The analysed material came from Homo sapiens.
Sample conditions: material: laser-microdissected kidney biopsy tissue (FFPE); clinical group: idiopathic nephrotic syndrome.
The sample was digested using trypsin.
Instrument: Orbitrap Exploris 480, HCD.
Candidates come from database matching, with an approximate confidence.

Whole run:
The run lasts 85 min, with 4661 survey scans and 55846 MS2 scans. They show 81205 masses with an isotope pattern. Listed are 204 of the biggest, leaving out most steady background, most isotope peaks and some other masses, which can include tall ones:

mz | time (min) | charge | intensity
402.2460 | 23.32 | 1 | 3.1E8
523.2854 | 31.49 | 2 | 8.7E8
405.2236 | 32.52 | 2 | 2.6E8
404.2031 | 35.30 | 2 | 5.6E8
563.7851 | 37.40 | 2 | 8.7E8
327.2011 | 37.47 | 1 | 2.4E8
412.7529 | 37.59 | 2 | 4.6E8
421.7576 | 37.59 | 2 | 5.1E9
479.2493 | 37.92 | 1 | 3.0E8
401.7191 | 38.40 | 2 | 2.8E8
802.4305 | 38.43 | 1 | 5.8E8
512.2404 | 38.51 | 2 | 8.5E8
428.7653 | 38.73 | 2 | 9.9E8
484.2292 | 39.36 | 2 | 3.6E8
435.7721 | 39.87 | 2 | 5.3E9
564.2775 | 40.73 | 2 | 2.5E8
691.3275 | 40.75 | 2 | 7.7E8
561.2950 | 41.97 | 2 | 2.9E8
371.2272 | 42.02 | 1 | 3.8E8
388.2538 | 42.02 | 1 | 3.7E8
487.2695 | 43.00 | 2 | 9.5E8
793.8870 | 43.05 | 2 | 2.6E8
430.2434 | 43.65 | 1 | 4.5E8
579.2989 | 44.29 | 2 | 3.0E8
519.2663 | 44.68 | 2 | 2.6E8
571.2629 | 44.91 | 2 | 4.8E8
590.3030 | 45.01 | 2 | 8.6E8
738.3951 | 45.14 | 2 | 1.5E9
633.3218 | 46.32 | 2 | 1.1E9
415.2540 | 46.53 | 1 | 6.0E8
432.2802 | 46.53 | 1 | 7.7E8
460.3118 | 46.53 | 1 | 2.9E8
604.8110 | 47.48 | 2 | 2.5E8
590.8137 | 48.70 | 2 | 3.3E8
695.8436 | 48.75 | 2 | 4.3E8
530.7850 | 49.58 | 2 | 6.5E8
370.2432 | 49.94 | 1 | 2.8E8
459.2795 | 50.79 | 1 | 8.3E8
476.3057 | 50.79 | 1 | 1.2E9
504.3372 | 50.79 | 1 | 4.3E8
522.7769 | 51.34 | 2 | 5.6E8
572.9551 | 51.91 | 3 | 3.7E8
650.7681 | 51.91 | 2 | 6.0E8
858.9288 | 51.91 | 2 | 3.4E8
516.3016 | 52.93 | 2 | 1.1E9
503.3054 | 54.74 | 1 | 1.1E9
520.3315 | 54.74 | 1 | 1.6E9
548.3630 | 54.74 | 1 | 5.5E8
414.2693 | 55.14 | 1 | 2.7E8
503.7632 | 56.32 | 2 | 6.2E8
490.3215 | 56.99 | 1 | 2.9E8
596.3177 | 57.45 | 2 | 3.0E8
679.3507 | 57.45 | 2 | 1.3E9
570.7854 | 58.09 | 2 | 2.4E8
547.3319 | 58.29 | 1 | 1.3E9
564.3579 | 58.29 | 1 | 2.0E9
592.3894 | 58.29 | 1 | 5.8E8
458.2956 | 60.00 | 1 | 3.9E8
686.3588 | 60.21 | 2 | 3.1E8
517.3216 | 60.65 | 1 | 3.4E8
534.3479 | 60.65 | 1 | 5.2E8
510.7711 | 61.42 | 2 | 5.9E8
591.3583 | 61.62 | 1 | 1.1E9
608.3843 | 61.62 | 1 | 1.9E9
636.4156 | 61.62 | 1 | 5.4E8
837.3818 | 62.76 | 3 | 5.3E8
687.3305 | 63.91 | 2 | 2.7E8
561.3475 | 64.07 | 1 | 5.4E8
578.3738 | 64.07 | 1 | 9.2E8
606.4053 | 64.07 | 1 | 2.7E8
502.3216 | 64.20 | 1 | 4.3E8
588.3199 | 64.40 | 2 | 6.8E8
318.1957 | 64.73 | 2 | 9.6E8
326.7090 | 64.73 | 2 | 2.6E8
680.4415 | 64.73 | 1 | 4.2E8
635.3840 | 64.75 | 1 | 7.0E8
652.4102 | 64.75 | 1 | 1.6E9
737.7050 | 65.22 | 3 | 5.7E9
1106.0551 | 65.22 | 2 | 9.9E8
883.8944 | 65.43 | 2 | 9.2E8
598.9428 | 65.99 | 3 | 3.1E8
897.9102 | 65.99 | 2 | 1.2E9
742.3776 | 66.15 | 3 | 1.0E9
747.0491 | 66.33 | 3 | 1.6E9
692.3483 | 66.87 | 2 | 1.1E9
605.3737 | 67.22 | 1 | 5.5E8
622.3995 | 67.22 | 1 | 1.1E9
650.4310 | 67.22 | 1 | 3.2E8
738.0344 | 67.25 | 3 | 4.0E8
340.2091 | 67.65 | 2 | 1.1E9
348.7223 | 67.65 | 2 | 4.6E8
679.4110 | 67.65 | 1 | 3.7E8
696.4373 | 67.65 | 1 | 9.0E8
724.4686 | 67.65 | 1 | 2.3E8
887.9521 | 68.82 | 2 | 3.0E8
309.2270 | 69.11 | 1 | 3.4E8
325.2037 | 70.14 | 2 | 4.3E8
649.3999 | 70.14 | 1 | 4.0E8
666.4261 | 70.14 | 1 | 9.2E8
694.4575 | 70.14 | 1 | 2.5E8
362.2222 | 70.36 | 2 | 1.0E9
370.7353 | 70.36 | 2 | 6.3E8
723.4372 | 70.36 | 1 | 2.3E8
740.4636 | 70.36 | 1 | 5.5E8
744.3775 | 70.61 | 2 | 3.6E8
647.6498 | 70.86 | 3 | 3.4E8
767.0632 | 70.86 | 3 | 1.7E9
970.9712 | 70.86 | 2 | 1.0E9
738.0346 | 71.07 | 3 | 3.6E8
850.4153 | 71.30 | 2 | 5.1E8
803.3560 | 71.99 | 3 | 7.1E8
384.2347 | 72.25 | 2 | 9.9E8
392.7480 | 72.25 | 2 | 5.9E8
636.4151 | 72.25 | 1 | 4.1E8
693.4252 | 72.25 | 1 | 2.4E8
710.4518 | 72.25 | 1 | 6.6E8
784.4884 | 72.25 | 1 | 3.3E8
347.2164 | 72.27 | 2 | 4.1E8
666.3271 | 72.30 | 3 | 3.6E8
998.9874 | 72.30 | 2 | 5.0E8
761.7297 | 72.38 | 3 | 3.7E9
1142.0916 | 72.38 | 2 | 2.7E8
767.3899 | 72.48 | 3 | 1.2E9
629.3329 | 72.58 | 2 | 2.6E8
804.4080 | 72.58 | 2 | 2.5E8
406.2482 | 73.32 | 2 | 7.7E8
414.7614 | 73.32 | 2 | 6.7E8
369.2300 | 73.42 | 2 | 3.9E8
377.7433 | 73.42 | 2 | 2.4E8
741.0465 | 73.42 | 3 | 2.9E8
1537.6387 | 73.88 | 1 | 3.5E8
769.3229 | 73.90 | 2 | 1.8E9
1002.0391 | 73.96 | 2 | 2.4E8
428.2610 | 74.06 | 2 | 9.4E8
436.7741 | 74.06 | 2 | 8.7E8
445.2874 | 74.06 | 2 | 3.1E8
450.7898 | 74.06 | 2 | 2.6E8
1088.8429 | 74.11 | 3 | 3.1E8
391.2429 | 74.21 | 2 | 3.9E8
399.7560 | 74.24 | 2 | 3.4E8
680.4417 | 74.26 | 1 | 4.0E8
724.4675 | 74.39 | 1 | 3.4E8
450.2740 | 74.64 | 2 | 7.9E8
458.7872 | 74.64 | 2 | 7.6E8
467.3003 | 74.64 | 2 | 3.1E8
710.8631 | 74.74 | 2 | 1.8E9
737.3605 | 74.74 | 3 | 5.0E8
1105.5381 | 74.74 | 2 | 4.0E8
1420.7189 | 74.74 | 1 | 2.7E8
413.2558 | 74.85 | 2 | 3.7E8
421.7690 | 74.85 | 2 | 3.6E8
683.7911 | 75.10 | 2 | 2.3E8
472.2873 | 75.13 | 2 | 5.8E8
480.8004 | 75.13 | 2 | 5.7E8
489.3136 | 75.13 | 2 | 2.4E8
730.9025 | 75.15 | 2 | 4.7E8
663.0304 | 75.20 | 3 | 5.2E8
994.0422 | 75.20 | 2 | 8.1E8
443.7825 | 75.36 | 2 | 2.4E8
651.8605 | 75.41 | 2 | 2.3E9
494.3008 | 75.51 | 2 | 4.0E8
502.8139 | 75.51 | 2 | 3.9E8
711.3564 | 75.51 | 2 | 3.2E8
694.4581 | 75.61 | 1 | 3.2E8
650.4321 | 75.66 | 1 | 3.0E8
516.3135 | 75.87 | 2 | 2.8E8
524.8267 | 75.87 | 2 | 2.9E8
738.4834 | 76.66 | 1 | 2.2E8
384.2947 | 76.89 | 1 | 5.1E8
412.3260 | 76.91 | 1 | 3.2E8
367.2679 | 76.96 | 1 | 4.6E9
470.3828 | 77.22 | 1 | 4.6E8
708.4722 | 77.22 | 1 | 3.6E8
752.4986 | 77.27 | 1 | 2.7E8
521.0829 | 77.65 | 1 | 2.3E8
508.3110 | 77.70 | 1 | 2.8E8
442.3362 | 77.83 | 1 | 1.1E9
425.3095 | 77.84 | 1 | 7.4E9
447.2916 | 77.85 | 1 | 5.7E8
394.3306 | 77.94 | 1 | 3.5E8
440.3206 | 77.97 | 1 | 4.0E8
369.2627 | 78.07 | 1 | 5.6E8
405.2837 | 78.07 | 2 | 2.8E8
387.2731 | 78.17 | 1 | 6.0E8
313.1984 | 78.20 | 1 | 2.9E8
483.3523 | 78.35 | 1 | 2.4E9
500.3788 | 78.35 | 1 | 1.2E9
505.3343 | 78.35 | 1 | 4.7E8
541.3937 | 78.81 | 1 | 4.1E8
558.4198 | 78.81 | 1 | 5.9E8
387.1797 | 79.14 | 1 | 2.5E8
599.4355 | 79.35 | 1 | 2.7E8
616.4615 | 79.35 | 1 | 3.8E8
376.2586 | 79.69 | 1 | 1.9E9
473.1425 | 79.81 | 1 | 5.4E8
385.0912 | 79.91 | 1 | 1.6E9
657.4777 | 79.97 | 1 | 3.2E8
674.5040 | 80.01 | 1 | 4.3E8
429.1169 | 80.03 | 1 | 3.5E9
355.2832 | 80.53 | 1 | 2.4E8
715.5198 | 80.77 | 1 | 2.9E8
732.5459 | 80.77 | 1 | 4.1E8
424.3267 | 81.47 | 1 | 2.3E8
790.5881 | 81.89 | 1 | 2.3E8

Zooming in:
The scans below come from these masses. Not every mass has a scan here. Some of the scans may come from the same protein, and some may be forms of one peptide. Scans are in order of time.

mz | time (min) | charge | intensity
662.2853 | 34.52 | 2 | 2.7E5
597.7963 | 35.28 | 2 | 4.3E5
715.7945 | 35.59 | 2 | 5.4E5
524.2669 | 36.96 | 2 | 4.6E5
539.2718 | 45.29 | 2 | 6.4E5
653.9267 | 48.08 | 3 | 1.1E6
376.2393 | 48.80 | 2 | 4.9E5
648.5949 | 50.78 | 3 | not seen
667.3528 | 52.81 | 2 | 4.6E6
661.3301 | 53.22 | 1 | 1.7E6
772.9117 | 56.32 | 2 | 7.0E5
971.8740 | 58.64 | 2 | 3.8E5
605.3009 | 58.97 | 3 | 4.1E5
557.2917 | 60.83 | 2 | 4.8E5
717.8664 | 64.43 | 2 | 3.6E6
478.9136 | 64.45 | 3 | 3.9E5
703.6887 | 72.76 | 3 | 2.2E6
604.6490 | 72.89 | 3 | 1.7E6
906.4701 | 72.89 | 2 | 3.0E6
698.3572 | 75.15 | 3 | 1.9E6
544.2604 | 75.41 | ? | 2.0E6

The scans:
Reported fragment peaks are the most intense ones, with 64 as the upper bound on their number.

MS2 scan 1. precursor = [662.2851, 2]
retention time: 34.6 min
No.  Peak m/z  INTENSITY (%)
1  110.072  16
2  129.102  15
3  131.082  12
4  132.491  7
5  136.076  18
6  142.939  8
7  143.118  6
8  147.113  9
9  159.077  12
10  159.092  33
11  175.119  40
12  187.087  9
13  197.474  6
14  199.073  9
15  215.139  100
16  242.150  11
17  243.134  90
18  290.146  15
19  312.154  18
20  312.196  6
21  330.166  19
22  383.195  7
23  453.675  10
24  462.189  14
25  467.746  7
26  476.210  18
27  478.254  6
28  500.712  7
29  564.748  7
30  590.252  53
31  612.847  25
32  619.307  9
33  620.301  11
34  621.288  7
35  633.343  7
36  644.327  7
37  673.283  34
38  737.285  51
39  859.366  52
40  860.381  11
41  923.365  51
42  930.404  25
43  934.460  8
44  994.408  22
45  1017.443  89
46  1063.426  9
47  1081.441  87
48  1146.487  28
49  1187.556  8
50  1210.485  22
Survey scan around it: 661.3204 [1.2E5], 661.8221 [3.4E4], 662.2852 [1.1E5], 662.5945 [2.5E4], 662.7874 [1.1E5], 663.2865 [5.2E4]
Proposed peptide: IESAWM(ox)NGEDR (firm)
Annotation: 215.139 = a2+ | 243.134 = b2+ | 1017.443 = y9-CH4SO+ | 1081.441 = y9+ | 590.252 = y5+ | 859.366 = y7-CH4SO+ | 737.285 = y6+ | 923.365 = y7+ | 175.119 = y1+ | 159.092 = immonium W | 1146.487 = y10-CH4SO+ | 930.404 = y8-CH4SO+ | 994.408 = y8+ | 1210.485 = y10+ | 330.166 = b3+ | 476.210 = y4+ | 312.154 = b3-H2O+ | 290.146 = y2+ | 462.189 = y7++ | 131.082 = internal SA-CO | 159.077 = internal SA | 453.675 = y7-NH3++ | 1063.426 = y9-H2O+ | 383.195 = b4-H2O+

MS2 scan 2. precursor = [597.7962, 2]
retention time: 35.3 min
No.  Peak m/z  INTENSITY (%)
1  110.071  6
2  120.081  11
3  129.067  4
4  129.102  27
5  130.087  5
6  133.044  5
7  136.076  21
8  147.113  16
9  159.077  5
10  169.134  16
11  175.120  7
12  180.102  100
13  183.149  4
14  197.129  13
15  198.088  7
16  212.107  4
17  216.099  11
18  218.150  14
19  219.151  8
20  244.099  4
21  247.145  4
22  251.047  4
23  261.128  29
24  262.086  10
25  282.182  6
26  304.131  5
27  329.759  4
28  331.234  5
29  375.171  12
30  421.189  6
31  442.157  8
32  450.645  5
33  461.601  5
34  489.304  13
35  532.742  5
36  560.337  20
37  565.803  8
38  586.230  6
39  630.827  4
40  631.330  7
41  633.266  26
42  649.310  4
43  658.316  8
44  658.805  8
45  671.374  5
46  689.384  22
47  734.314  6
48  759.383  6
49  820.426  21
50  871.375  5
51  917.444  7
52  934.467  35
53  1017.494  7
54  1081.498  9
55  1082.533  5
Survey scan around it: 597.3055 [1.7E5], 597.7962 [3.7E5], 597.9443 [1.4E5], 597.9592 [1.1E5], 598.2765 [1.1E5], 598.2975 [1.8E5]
Proposed peptide: IM(ox)NMEAGTLAK (firm)
Annotation: 934.467 = y9+ | 261.128 = b2+ | 129.102 = y1-H2O+ | 689.384 = y7+ | 820.426 = y8+ | 560.337 = y6+ | 147.113 = y1+ | 218.150 = y2+ | 489.304 = y5+ | 197.129 = b2-CH4SO+ | 375.171 = b3+ | 1081.498 = y10+ | 917.444 = y9-NH3+ | 671.374 = y7-H2O+ | 331.234 = y3+ | 130.087 = y1-NH3+ | 532.742 = y10-NH3++

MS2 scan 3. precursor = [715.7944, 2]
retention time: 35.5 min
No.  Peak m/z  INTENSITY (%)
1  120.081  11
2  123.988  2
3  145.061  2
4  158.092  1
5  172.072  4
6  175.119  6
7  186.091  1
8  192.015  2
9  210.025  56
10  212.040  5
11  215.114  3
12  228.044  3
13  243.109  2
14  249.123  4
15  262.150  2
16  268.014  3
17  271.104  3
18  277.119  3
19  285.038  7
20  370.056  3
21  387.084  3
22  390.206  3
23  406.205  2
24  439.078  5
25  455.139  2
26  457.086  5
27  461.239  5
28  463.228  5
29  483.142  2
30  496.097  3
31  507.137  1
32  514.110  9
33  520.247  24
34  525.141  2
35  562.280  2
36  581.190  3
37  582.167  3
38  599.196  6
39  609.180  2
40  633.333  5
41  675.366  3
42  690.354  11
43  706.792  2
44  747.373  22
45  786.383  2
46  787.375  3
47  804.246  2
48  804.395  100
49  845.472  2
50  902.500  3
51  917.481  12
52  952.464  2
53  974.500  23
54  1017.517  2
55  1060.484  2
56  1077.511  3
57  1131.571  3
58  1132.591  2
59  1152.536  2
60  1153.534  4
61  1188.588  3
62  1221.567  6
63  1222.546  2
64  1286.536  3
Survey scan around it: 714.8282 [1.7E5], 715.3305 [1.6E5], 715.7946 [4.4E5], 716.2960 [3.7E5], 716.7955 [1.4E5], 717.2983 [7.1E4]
Proposed peptide: not identified

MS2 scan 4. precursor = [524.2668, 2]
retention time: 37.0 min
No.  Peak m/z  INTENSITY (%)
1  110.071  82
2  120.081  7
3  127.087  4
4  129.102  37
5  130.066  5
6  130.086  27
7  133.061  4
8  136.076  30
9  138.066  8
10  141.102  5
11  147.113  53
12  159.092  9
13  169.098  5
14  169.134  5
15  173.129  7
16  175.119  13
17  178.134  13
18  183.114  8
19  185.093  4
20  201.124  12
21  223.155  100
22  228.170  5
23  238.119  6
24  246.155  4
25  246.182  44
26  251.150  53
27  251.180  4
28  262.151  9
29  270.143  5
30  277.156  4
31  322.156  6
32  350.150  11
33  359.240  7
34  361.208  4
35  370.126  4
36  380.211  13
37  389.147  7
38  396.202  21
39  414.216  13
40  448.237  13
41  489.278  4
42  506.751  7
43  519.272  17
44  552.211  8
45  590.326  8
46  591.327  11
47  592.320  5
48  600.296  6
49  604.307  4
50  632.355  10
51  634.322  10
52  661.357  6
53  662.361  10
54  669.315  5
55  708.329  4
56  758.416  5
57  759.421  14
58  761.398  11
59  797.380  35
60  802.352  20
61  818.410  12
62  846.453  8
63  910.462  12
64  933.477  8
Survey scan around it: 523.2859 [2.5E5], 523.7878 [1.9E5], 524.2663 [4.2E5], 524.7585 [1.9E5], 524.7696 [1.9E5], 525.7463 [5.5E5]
Proposed peptide: HIYWSDVK (firm)
Annotation: 223.155 = a2+ | 110.071 = immonium H | 147.113 = y1+ | 251.150 = b2+ | 246.182 = y2+ | 129.102 = y1-H2O+ | 797.380 = y6+ | 136.076 = immonium Y | 130.086 = y1-NH3+ | 396.202 = b3-H2O+ | 802.352 = b6+ | 414.216 = b3+ | 448.237 = y4+ | 910.462 = y7+ | 350.150 = internal YW | 634.322 = y5+ | 159.092 = immonium W | 552.211 = internal YWSD | 389.147 = internal WSD | 322.156 = internal YW-CO | 600.296 = b4+ | 669.315 = b5-H2O+ | 228.170 = y2-H2O+ | 277.156 = internal IY | 361.208 = y3+

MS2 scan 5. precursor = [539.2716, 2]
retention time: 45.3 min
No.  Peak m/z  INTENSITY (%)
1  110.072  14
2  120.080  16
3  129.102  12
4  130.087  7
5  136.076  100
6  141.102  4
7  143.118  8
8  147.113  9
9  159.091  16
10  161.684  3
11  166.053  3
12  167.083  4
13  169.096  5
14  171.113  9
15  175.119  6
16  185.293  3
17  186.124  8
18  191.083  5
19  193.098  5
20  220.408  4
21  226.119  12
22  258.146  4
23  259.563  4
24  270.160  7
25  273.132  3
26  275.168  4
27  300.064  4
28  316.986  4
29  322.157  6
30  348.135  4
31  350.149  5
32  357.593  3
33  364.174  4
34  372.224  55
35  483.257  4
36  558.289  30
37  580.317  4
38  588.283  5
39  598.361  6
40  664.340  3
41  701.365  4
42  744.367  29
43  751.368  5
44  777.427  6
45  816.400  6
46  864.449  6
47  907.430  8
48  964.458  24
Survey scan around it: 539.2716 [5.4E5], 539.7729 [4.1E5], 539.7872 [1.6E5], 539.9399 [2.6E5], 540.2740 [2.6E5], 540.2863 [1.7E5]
Proposed peptide: LGYWGEPQK (firm)
Annotation: 136.076 = immonium Y | 372.224 = y3+ | 558.289 = y5+ | 744.367 = y6+ | 964.458 = y8+ | 159.091 = immonium W | 226.119 = internal PQ | 129.102 = y1-H2O+ | 171.113 = b2+ | 147.113 = y1+ | 907.430 = y7+ | 143.118 = a2+ | 130.087 = y1-NH3+ | 322.157 = internal YW-CO | 350.149 = internal YW | 258.146 = y2-NH3+ | 483.257 = y4-H2O+ | 364.174 = y6-NH3++

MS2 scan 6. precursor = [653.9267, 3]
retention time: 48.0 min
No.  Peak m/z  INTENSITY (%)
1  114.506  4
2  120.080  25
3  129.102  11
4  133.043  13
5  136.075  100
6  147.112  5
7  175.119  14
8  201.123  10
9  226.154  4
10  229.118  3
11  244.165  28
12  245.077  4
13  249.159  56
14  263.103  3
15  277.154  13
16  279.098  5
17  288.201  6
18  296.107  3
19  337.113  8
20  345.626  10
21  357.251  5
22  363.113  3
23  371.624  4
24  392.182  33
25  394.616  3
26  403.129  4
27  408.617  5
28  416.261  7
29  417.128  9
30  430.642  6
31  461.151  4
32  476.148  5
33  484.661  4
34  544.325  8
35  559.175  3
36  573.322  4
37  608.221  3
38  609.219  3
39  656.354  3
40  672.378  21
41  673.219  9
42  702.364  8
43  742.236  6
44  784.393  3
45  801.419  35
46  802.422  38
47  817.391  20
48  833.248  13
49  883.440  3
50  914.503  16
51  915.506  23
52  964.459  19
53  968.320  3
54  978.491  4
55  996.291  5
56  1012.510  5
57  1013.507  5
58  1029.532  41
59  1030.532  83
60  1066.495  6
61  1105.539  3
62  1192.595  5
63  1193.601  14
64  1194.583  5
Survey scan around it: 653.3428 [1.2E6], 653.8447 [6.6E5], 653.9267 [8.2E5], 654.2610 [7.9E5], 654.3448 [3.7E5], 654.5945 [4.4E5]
Proposed peptide: C(cam)M(ox)HGGNC(cam)YFDETDLPK (firm)
Annotation: 136.075 = immonium Y | 244.165 = y2+ | 120.080 = immonium F | 817.391 = y7+ | 964.459 = y8+ | 833.248 = b7+ | 133.043 = a1+ | 129.102 = y1-H2O+ | 673.219 = b6+ | 417.128 = b7++ | 337.113 = b6++ | 702.364 = y6+ | 147.112 = y1+ | 357.251 = y3+ | 408.617 = b7-NH3++ | 573.322 = y5+ | 461.151 = internal DETD | 226.154 = y2-H2O+ | 609.219 = b6-CH4SO+ | 559.175 = b5+
Further peaks fit a co-eluting peptide: LYDIEQQQIR, 2+, precursor 653.34. Ions: 175.119 = y1+ | 277.154 = b2+ | 288.201 = y2+ | 392.182 = b3+ | 416.261 = y3+ | 672.378 = y5+ | 801.419 = y6+ | 914.503 = y7+ | 1029.532 = y8+ | 1192.595 = y9+

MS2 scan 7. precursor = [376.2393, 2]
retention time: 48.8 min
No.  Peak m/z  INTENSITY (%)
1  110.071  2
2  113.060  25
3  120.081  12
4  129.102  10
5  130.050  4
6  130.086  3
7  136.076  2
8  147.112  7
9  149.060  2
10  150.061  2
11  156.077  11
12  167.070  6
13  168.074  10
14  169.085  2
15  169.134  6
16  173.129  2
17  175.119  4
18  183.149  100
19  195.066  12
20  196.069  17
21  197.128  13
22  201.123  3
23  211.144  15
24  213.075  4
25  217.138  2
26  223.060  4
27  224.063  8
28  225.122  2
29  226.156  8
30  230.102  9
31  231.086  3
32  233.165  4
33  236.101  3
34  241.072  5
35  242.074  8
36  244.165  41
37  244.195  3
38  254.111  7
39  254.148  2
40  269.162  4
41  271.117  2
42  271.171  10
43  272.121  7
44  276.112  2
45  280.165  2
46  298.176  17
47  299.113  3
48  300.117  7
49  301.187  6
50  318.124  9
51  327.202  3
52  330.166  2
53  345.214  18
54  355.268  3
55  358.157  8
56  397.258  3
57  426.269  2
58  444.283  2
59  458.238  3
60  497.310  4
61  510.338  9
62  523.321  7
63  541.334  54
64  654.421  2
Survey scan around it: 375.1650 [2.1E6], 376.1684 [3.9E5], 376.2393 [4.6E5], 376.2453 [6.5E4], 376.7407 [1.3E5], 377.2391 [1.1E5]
Proposed peptide: PIPVTPK (firm)
Annotation: 183.149 = a2+ | 541.334 = y5+ | 244.165 = y2+ | 345.214 = y3+ | 298.176 = internal PVT | 211.144 = b2+ | 197.128 = internal PV | 271.171 = y5++ | 129.102 = y1-H2O+ | 226.156 = y2-H2O+ | 523.321 = y5-H2O+ | 147.112 = y1+ | 169.134 = internal PV-CO | 130.086 = y1-NH3+ | 201.123 = internal VT | 327.202 = y3-H2O+ | 280.165 = internal PVT-H2O | 444.283 = y4+ | 654.421 = y6+ | 173.129 = internal VT-CO | 426.269 = y4-H2O+

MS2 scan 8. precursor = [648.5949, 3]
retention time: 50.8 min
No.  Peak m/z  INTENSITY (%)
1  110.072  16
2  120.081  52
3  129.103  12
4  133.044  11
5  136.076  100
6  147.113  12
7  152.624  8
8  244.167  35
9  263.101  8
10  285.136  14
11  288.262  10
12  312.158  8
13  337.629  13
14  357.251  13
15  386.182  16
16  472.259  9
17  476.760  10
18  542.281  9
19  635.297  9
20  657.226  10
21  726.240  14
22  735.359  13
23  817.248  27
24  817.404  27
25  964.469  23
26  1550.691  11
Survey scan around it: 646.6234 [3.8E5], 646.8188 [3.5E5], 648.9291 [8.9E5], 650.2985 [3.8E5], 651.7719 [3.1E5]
Against scan 6, this peptide measures about 16.00 Da lighter. The peaks in common include scan 6's y1+, y2+, y3+, y7+ and y8+. Shifted by that mass: that scan's b6+ to 657.226, b7+ to 817.248.
Proposed peptide: C(cam)MHGGNC(cam)YFDETDLPK (good)
Annotation: 136.076 = immonium Y | 120.081 = immonium F | 244.167 = y2+ | 817.248 = b7+ | 817.404 = y7+ | 964.469 = y8+ | 110.072 = immonium H | 357.251 = y3+ | 129.103 = y1-H2O+ | 147.113 = y1+ | 133.044 = a1+ | 657.226 = b6+ | 263.101 = internal FD

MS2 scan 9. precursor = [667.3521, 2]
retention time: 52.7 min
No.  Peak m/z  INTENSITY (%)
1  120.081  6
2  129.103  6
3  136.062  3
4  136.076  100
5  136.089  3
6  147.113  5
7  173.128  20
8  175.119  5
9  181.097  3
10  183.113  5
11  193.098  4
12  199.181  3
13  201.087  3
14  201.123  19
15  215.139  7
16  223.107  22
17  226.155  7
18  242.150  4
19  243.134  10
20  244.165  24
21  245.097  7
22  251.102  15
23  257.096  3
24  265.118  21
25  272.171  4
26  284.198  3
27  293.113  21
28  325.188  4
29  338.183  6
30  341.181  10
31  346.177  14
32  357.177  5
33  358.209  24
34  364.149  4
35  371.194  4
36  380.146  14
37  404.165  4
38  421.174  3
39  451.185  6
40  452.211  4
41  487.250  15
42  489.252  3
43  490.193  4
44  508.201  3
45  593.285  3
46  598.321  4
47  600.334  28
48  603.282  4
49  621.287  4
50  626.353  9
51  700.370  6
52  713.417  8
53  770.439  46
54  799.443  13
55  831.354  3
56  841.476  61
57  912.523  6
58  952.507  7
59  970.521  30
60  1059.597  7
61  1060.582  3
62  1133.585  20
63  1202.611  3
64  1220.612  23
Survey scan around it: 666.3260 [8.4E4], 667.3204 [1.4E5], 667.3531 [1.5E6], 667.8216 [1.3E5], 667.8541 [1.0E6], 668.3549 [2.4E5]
Proposed peptide: ISYEAGILENPK (firm)
Annotation: 136.076 = immonium Y | 841.476 = y8+ | 770.439 = y7+ | 970.521 = y9+ | 600.334 = y5+ | 244.165 = y2+ | 358.209 = y3+ | 1220.612 = y11+ | 223.107 = internal SY-CO | 265.118 = internal YE-CO | 293.113 = internal YE | 173.128 = a2+ | 1133.585 = y10+ | 201.123 = b2+ | 487.250 = y4+ | 251.102 = internal SY | 346.177 = b3-H2O+ | 380.146 = internal SYE | 243.134 = internal LE | 341.181 = y3-NH3+ | 713.417 = y6+ | 215.139 = internal LE-CO | 952.507 = y9-H2O+ | 226.155 = y2-H2O+ | 451.185 = internal SYEA | 129.103 = y1-H2O+ | 147.113 = y1+ | 183.113 = b2-H2O+ | 357.177 = internal LEN | 364.149 = internal YEA | 371.194 = internal EAGI | 242.150 = internal AGI | 621.287 = b6+ | 603.282 = b6-H2O+ | 1202.611 = y11-H2O+ | 284.198 = internal GIL | 421.174 = internal YEAG | 201.087 = internal EA

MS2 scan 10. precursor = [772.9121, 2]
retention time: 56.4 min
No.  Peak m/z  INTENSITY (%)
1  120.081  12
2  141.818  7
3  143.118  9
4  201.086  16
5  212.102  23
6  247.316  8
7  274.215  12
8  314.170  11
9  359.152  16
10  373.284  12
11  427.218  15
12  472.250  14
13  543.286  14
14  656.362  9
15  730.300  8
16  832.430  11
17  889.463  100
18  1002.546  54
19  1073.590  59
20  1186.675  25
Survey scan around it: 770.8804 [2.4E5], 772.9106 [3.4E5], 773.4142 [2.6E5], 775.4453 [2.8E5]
Proposed peptide: unknown

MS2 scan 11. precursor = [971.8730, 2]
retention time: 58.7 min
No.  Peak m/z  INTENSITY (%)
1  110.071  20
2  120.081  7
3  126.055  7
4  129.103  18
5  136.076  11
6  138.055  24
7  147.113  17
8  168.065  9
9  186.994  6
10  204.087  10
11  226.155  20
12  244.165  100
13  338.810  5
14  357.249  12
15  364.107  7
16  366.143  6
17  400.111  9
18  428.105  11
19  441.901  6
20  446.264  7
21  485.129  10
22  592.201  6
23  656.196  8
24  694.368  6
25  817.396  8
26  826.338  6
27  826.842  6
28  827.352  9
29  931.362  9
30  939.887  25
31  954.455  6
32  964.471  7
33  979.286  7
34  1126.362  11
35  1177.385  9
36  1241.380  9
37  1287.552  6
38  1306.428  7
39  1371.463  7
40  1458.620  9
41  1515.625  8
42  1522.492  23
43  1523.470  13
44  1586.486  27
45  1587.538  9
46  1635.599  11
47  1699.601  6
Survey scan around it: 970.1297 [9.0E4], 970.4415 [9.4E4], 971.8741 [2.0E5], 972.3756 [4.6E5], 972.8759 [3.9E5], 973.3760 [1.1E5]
Against scan 6, the neutral mass is about 17.03 Da lighter. Shared peaks include scan 6's y1+, y2+, y3+, y7+ and y8+. Shifted by that mass: that scan's b6+ to 656.196.
Proposed peptide: C(pyrocam)M(ox)HGGNC(cam)YFDETDLPK (good)
Annotation: 244.165 = y2+ | 1586.486 = b13+ | 1522.492 = b13-CH4SO+ | 110.071 = immonium H | 226.155 = y2-H2O+ | 129.103 = y1-H2O+ | 147.113 = y1+ | 357.249 = y3+ | 1126.362 = b9+ | 428.105 = b3+ | 136.076 = immonium Y | 485.129 = b4+ | 1177.385 = b10-CH4SO+ | 1241.380 = b10+ | 1458.620 = y12+ | 400.111 = a3+ | 656.196 = b6+ | 817.396 = y7+ | 1515.625 = y13+ | 1306.428 = b11-CH4SO+ | 979.286 = b8+ | 120.081 = immonium F | 964.471 = y8+ | 364.107 = b3-CH4SO+ | 826.842 = y14++ | 1699.601 = b14+ | 1287.552 = y10+

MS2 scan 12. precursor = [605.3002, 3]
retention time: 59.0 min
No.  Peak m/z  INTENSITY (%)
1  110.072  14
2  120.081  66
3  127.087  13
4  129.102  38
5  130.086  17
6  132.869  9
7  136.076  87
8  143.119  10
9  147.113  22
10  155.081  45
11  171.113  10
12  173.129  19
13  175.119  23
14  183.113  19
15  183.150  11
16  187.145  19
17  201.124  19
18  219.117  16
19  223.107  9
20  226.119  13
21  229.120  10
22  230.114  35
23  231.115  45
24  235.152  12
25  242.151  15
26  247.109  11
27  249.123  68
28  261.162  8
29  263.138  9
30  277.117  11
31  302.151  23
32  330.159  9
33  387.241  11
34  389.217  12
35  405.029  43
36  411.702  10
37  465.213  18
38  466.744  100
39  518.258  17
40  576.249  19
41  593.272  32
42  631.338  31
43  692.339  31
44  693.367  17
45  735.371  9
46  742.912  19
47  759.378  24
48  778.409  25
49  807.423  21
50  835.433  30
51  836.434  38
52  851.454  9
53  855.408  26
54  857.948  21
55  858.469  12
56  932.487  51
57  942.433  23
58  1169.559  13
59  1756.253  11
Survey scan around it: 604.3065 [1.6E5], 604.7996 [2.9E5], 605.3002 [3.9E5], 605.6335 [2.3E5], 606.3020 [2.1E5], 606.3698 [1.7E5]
Proposed peptide: M(ox)VSTPIGGLSYVQGC(cam)TK (firm)
Annotation: 136.076 = immonium Y | 129.102 = y1-H2O+ | 593.272 = y5+ | 692.339 = y6+ | 855.408 = y7+ | 759.378 = b8+ | 942.433 = y8+ | 147.113 = y1+ | 576.249 = y5-NH3+ | 183.113 = b2-CH4SO+ | 465.213 = y4+ | 130.086 = y1-NH3+ | 219.117 = a2+ | 1169.559 = y11+ | 247.109 = b2+

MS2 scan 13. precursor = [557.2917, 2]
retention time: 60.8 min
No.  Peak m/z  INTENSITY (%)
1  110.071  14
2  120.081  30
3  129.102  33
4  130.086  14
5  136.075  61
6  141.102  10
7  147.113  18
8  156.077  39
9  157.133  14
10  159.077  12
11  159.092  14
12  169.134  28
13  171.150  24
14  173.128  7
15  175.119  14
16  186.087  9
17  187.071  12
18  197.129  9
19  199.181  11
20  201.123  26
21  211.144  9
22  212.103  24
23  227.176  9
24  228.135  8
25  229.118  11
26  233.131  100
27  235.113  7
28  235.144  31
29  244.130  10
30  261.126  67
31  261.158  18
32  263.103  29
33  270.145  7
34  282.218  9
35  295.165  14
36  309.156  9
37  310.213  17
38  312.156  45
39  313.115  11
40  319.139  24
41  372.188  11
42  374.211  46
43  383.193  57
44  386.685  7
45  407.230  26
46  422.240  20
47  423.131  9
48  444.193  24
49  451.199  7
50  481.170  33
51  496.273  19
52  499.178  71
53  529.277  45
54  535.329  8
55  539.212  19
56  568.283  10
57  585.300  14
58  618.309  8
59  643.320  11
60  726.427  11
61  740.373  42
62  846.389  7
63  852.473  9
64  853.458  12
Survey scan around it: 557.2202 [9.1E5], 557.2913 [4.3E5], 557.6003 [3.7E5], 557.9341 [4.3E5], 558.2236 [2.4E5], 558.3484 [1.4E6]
Proposed peptide: M(ox)ILPNPLYH (firm)
Annotation: 233.131 = a2+ | 261.126 = b2+ | 136.075 = immonium Y | 374.211 = b3+ | 529.277 = y4+ | 740.373 = y6+ | 156.077 = y1+ | 319.139 = y2+ | 422.240 = internal LPNP | 310.213 = b3-CH4SO+ | 110.071 = immonium H | 585.300 = b5+ | 853.458 = y7+ | 643.320 = y5+ | 568.283 = b5-NH3+ | 197.129 = b2-CH4SO+ | 309.156 = internal PNP

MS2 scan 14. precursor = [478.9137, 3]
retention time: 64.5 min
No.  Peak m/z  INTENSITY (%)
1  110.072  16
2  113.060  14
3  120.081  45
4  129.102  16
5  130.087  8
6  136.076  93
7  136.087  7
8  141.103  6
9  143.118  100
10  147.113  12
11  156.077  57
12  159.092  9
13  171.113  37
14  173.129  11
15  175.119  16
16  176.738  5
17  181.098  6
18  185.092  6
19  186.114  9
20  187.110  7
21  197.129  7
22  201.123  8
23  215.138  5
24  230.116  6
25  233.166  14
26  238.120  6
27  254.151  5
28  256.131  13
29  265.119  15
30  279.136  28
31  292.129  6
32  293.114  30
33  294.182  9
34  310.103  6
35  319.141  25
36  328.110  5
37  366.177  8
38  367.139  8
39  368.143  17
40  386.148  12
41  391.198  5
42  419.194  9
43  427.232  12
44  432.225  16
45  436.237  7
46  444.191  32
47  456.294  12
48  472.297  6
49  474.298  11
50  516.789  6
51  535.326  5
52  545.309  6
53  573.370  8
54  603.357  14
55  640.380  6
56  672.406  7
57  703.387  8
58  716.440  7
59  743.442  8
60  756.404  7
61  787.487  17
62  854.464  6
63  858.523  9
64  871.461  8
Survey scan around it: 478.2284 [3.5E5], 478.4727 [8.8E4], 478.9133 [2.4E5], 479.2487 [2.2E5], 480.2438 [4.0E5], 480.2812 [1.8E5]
Proposed peptide: GIYETPAGTILYH (firm)
Annotation: 143.118 = a2+ | 136.076 = immonium Y | 156.077 = y1+ | 171.113 = b2+ | 293.114 = internal YE | 319.141 = y2+ | 110.072 = immonium H | 432.225 = y3+ | 265.119 = internal YE-CO | 427.232 = y8-H2O++ | 871.461 = y8+ | 197.129 = internal TI-H2O | 756.404 = y7-H2O+ | 436.237 = y8++ | 545.309 = y4+ | 230.116 = internal AGT | 215.138 = internal TI

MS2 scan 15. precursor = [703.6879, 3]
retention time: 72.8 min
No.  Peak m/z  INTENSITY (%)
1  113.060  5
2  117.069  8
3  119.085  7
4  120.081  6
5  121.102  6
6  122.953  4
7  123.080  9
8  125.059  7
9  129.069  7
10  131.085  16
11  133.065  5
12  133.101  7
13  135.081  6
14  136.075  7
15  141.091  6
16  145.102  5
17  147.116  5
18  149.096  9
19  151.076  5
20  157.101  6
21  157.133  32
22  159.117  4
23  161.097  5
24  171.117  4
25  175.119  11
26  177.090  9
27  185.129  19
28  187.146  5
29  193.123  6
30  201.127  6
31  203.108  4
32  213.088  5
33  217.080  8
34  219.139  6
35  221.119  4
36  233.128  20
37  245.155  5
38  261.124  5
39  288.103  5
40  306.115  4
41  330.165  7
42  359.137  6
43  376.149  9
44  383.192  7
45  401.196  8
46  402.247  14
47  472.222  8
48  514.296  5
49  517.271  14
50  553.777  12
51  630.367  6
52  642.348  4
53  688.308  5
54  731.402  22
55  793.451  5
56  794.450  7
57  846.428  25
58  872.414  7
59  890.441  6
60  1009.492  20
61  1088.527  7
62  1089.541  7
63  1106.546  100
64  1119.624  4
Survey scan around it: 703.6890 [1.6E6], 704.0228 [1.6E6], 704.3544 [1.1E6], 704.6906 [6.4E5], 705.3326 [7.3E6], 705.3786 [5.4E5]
Proposed peptide: ALSEIAGM(ox)TLPYDTLDQVR (firm)
Annotation: 1106.546 = y9+ | 157.133 = a2+ | 846.428 = y7+ | 731.402 = y6+ | 233.128 = internal PY-CO | 1009.492 = y8+ | 185.129 = b2+ | 402.247 = y3+ | 517.271 = y4+ | 553.777 = y9++ | 175.119 = y1+ | 376.149 = internal PYD | 401.196 = b4+ | 217.080 = internal SE | 383.192 = b4-H2O+ | 136.075 = immonium Y | 872.414 = b9-H2O+ | 1089.541 = y9-NH3+ | 1088.527 = y9-H2O+ | 330.165 = internal LSE | 890.441 = b9+ | 630.367 = y5+ | 261.124 = internal PY | 514.296 = b5+ | 642.348 = b7+

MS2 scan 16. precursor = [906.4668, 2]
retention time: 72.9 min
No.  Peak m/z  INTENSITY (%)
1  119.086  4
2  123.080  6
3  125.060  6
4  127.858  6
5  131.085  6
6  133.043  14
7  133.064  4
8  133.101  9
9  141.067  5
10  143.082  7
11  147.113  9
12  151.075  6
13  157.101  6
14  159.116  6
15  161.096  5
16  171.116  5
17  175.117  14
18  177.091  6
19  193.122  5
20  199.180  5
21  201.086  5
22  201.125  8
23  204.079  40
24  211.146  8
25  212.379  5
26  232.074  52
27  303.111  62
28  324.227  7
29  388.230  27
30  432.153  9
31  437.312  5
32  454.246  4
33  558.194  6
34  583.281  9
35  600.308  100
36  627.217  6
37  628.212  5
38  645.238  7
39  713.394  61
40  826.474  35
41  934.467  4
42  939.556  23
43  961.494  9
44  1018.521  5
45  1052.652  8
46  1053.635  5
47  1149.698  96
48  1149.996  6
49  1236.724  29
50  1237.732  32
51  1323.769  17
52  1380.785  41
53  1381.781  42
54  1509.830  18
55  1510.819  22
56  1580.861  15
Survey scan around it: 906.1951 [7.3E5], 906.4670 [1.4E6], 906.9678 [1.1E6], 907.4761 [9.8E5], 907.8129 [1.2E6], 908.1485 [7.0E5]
Proposed peptide: C(cam)AAEGSSPLLLLPDNVR (firm)
Annotation: 600.308 = y5+ | 1149.698 = y10+ | 303.111 = b3+ | 713.394 = y6+ | 232.074 = b2+ | 1381.781 = y13+ isotope | 1380.785 = y13+ | 204.079 = a2+ | 826.474 = y7+ | 1237.732 = y11+ isotope | 1236.724 = y11+ | 388.230 = y3+ | 939.556 = y8+ | 1509.830 = y14+ | 1323.769 = y12+ | 1580.861 = y15+ | 133.043 = a1+ | 175.117 = y1+ | 432.153 = b4+ | 583.281 = y5-NH3+ | 1052.652 = y9+ | 211.146 = internal PL | 324.227 = internal PLL | 143.082 = internal AA | 645.238 = b7-H2O+ | 558.194 = b6-H2O+ | 201.086 = internal AE | 437.312 = internal PLLL

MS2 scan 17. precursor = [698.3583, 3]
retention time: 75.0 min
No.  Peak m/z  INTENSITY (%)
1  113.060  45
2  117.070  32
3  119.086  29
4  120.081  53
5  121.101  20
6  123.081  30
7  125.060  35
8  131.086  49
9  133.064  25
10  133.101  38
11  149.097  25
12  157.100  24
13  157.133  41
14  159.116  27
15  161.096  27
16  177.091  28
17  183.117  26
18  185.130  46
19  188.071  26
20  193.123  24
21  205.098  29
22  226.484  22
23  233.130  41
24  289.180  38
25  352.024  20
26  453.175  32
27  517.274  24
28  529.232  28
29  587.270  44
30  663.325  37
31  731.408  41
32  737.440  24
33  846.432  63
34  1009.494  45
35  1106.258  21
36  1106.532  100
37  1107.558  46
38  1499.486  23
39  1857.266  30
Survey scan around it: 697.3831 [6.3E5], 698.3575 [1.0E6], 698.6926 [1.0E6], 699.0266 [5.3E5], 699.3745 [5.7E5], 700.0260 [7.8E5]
Relative to scan 15, the neutral mass is about 15.99 Da lighter. The peaks in common include scan 15's b2+, y4+, y6+, y7+, y8+ and y9+.
Proposed peptide: ALSEIAGMTLPYDTLDQVR (good)
Annotation: 1106.532 = y9+ | 846.432 = y7+ | 185.130 = b2+ | 1009.494 = y8+ | 157.133 = a2+ | 731.408 = y6+ | 517.274 = y4+

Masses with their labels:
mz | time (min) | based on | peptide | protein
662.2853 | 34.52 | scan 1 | IESAWM(ox)NGEDR | LRP2
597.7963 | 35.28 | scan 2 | IM(ox)NMEAGTLAK | ACSF2
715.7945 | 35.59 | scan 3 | unknown | -
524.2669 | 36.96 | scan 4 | HIYWSDVK | LRP2
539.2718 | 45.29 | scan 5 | LGYWGEPQK | ACSF2
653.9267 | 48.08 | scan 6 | C(cam)M(ox)HGGNC(cam)YFDETDLPK | LRP2
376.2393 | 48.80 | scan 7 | PIPVTPK | ASS1
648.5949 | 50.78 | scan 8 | C(cam)MHGGNC(cam)YFDETDLPK | LRP2
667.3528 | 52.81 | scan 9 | ISYEAGILENPK | ASS1
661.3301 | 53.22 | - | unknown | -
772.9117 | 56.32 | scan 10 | unknown | -
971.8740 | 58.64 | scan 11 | C(pyrocam)M(ox)HGGNC(cam)YFDETDLPK | LRP2
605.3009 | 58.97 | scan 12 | M(ox)VSTPIGGLSYVQGC(cam)TK | ACSF2
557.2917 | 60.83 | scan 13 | M(ox)ILPNPLYH | ACSF2
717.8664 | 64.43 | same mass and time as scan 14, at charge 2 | GIYETPAGTILYH | ASS1
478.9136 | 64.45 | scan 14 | GIYETPAGTILYH | ASS1
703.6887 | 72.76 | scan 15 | ALSEIAGM(ox)TLPYDTLDQVR | NDUFS1
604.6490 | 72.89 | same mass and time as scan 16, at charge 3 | C(cam)AAEGSSPLLLLPDNVR | LRP2
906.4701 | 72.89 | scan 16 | C(cam)AAEGSSPLLLLPDNVR | LRP2
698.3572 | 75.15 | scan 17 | ALSEIAGMTLPYDTLDQVR | NDUFS1
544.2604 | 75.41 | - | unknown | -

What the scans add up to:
- Scans 1, 4, 6, 8, 11 and 16: 4 peptides of Low-density lipoprotein receptor-related protein 2 (LRP2, P98164). These scans cover residues 4047-4063, 4155-4162, 4210-4220 and 4383-4398 of its 4655 residues.
- Scans 2, 5, 12 and 13: 4 peptides of Medium-chain acyl-CoA ligase ACSF2, mitochondrial (ACSF2, Q96CM8). These scans cover residues 50-66, 303-311, 444-454 and 470-478 of its 615 residues.
- Scans 7, 9 and 14: 3 peptides of Argininosuccinate synthase (ASS1, P00966). These scans cover residues 170-176, 188-199 and 280-292 of its 412 residues.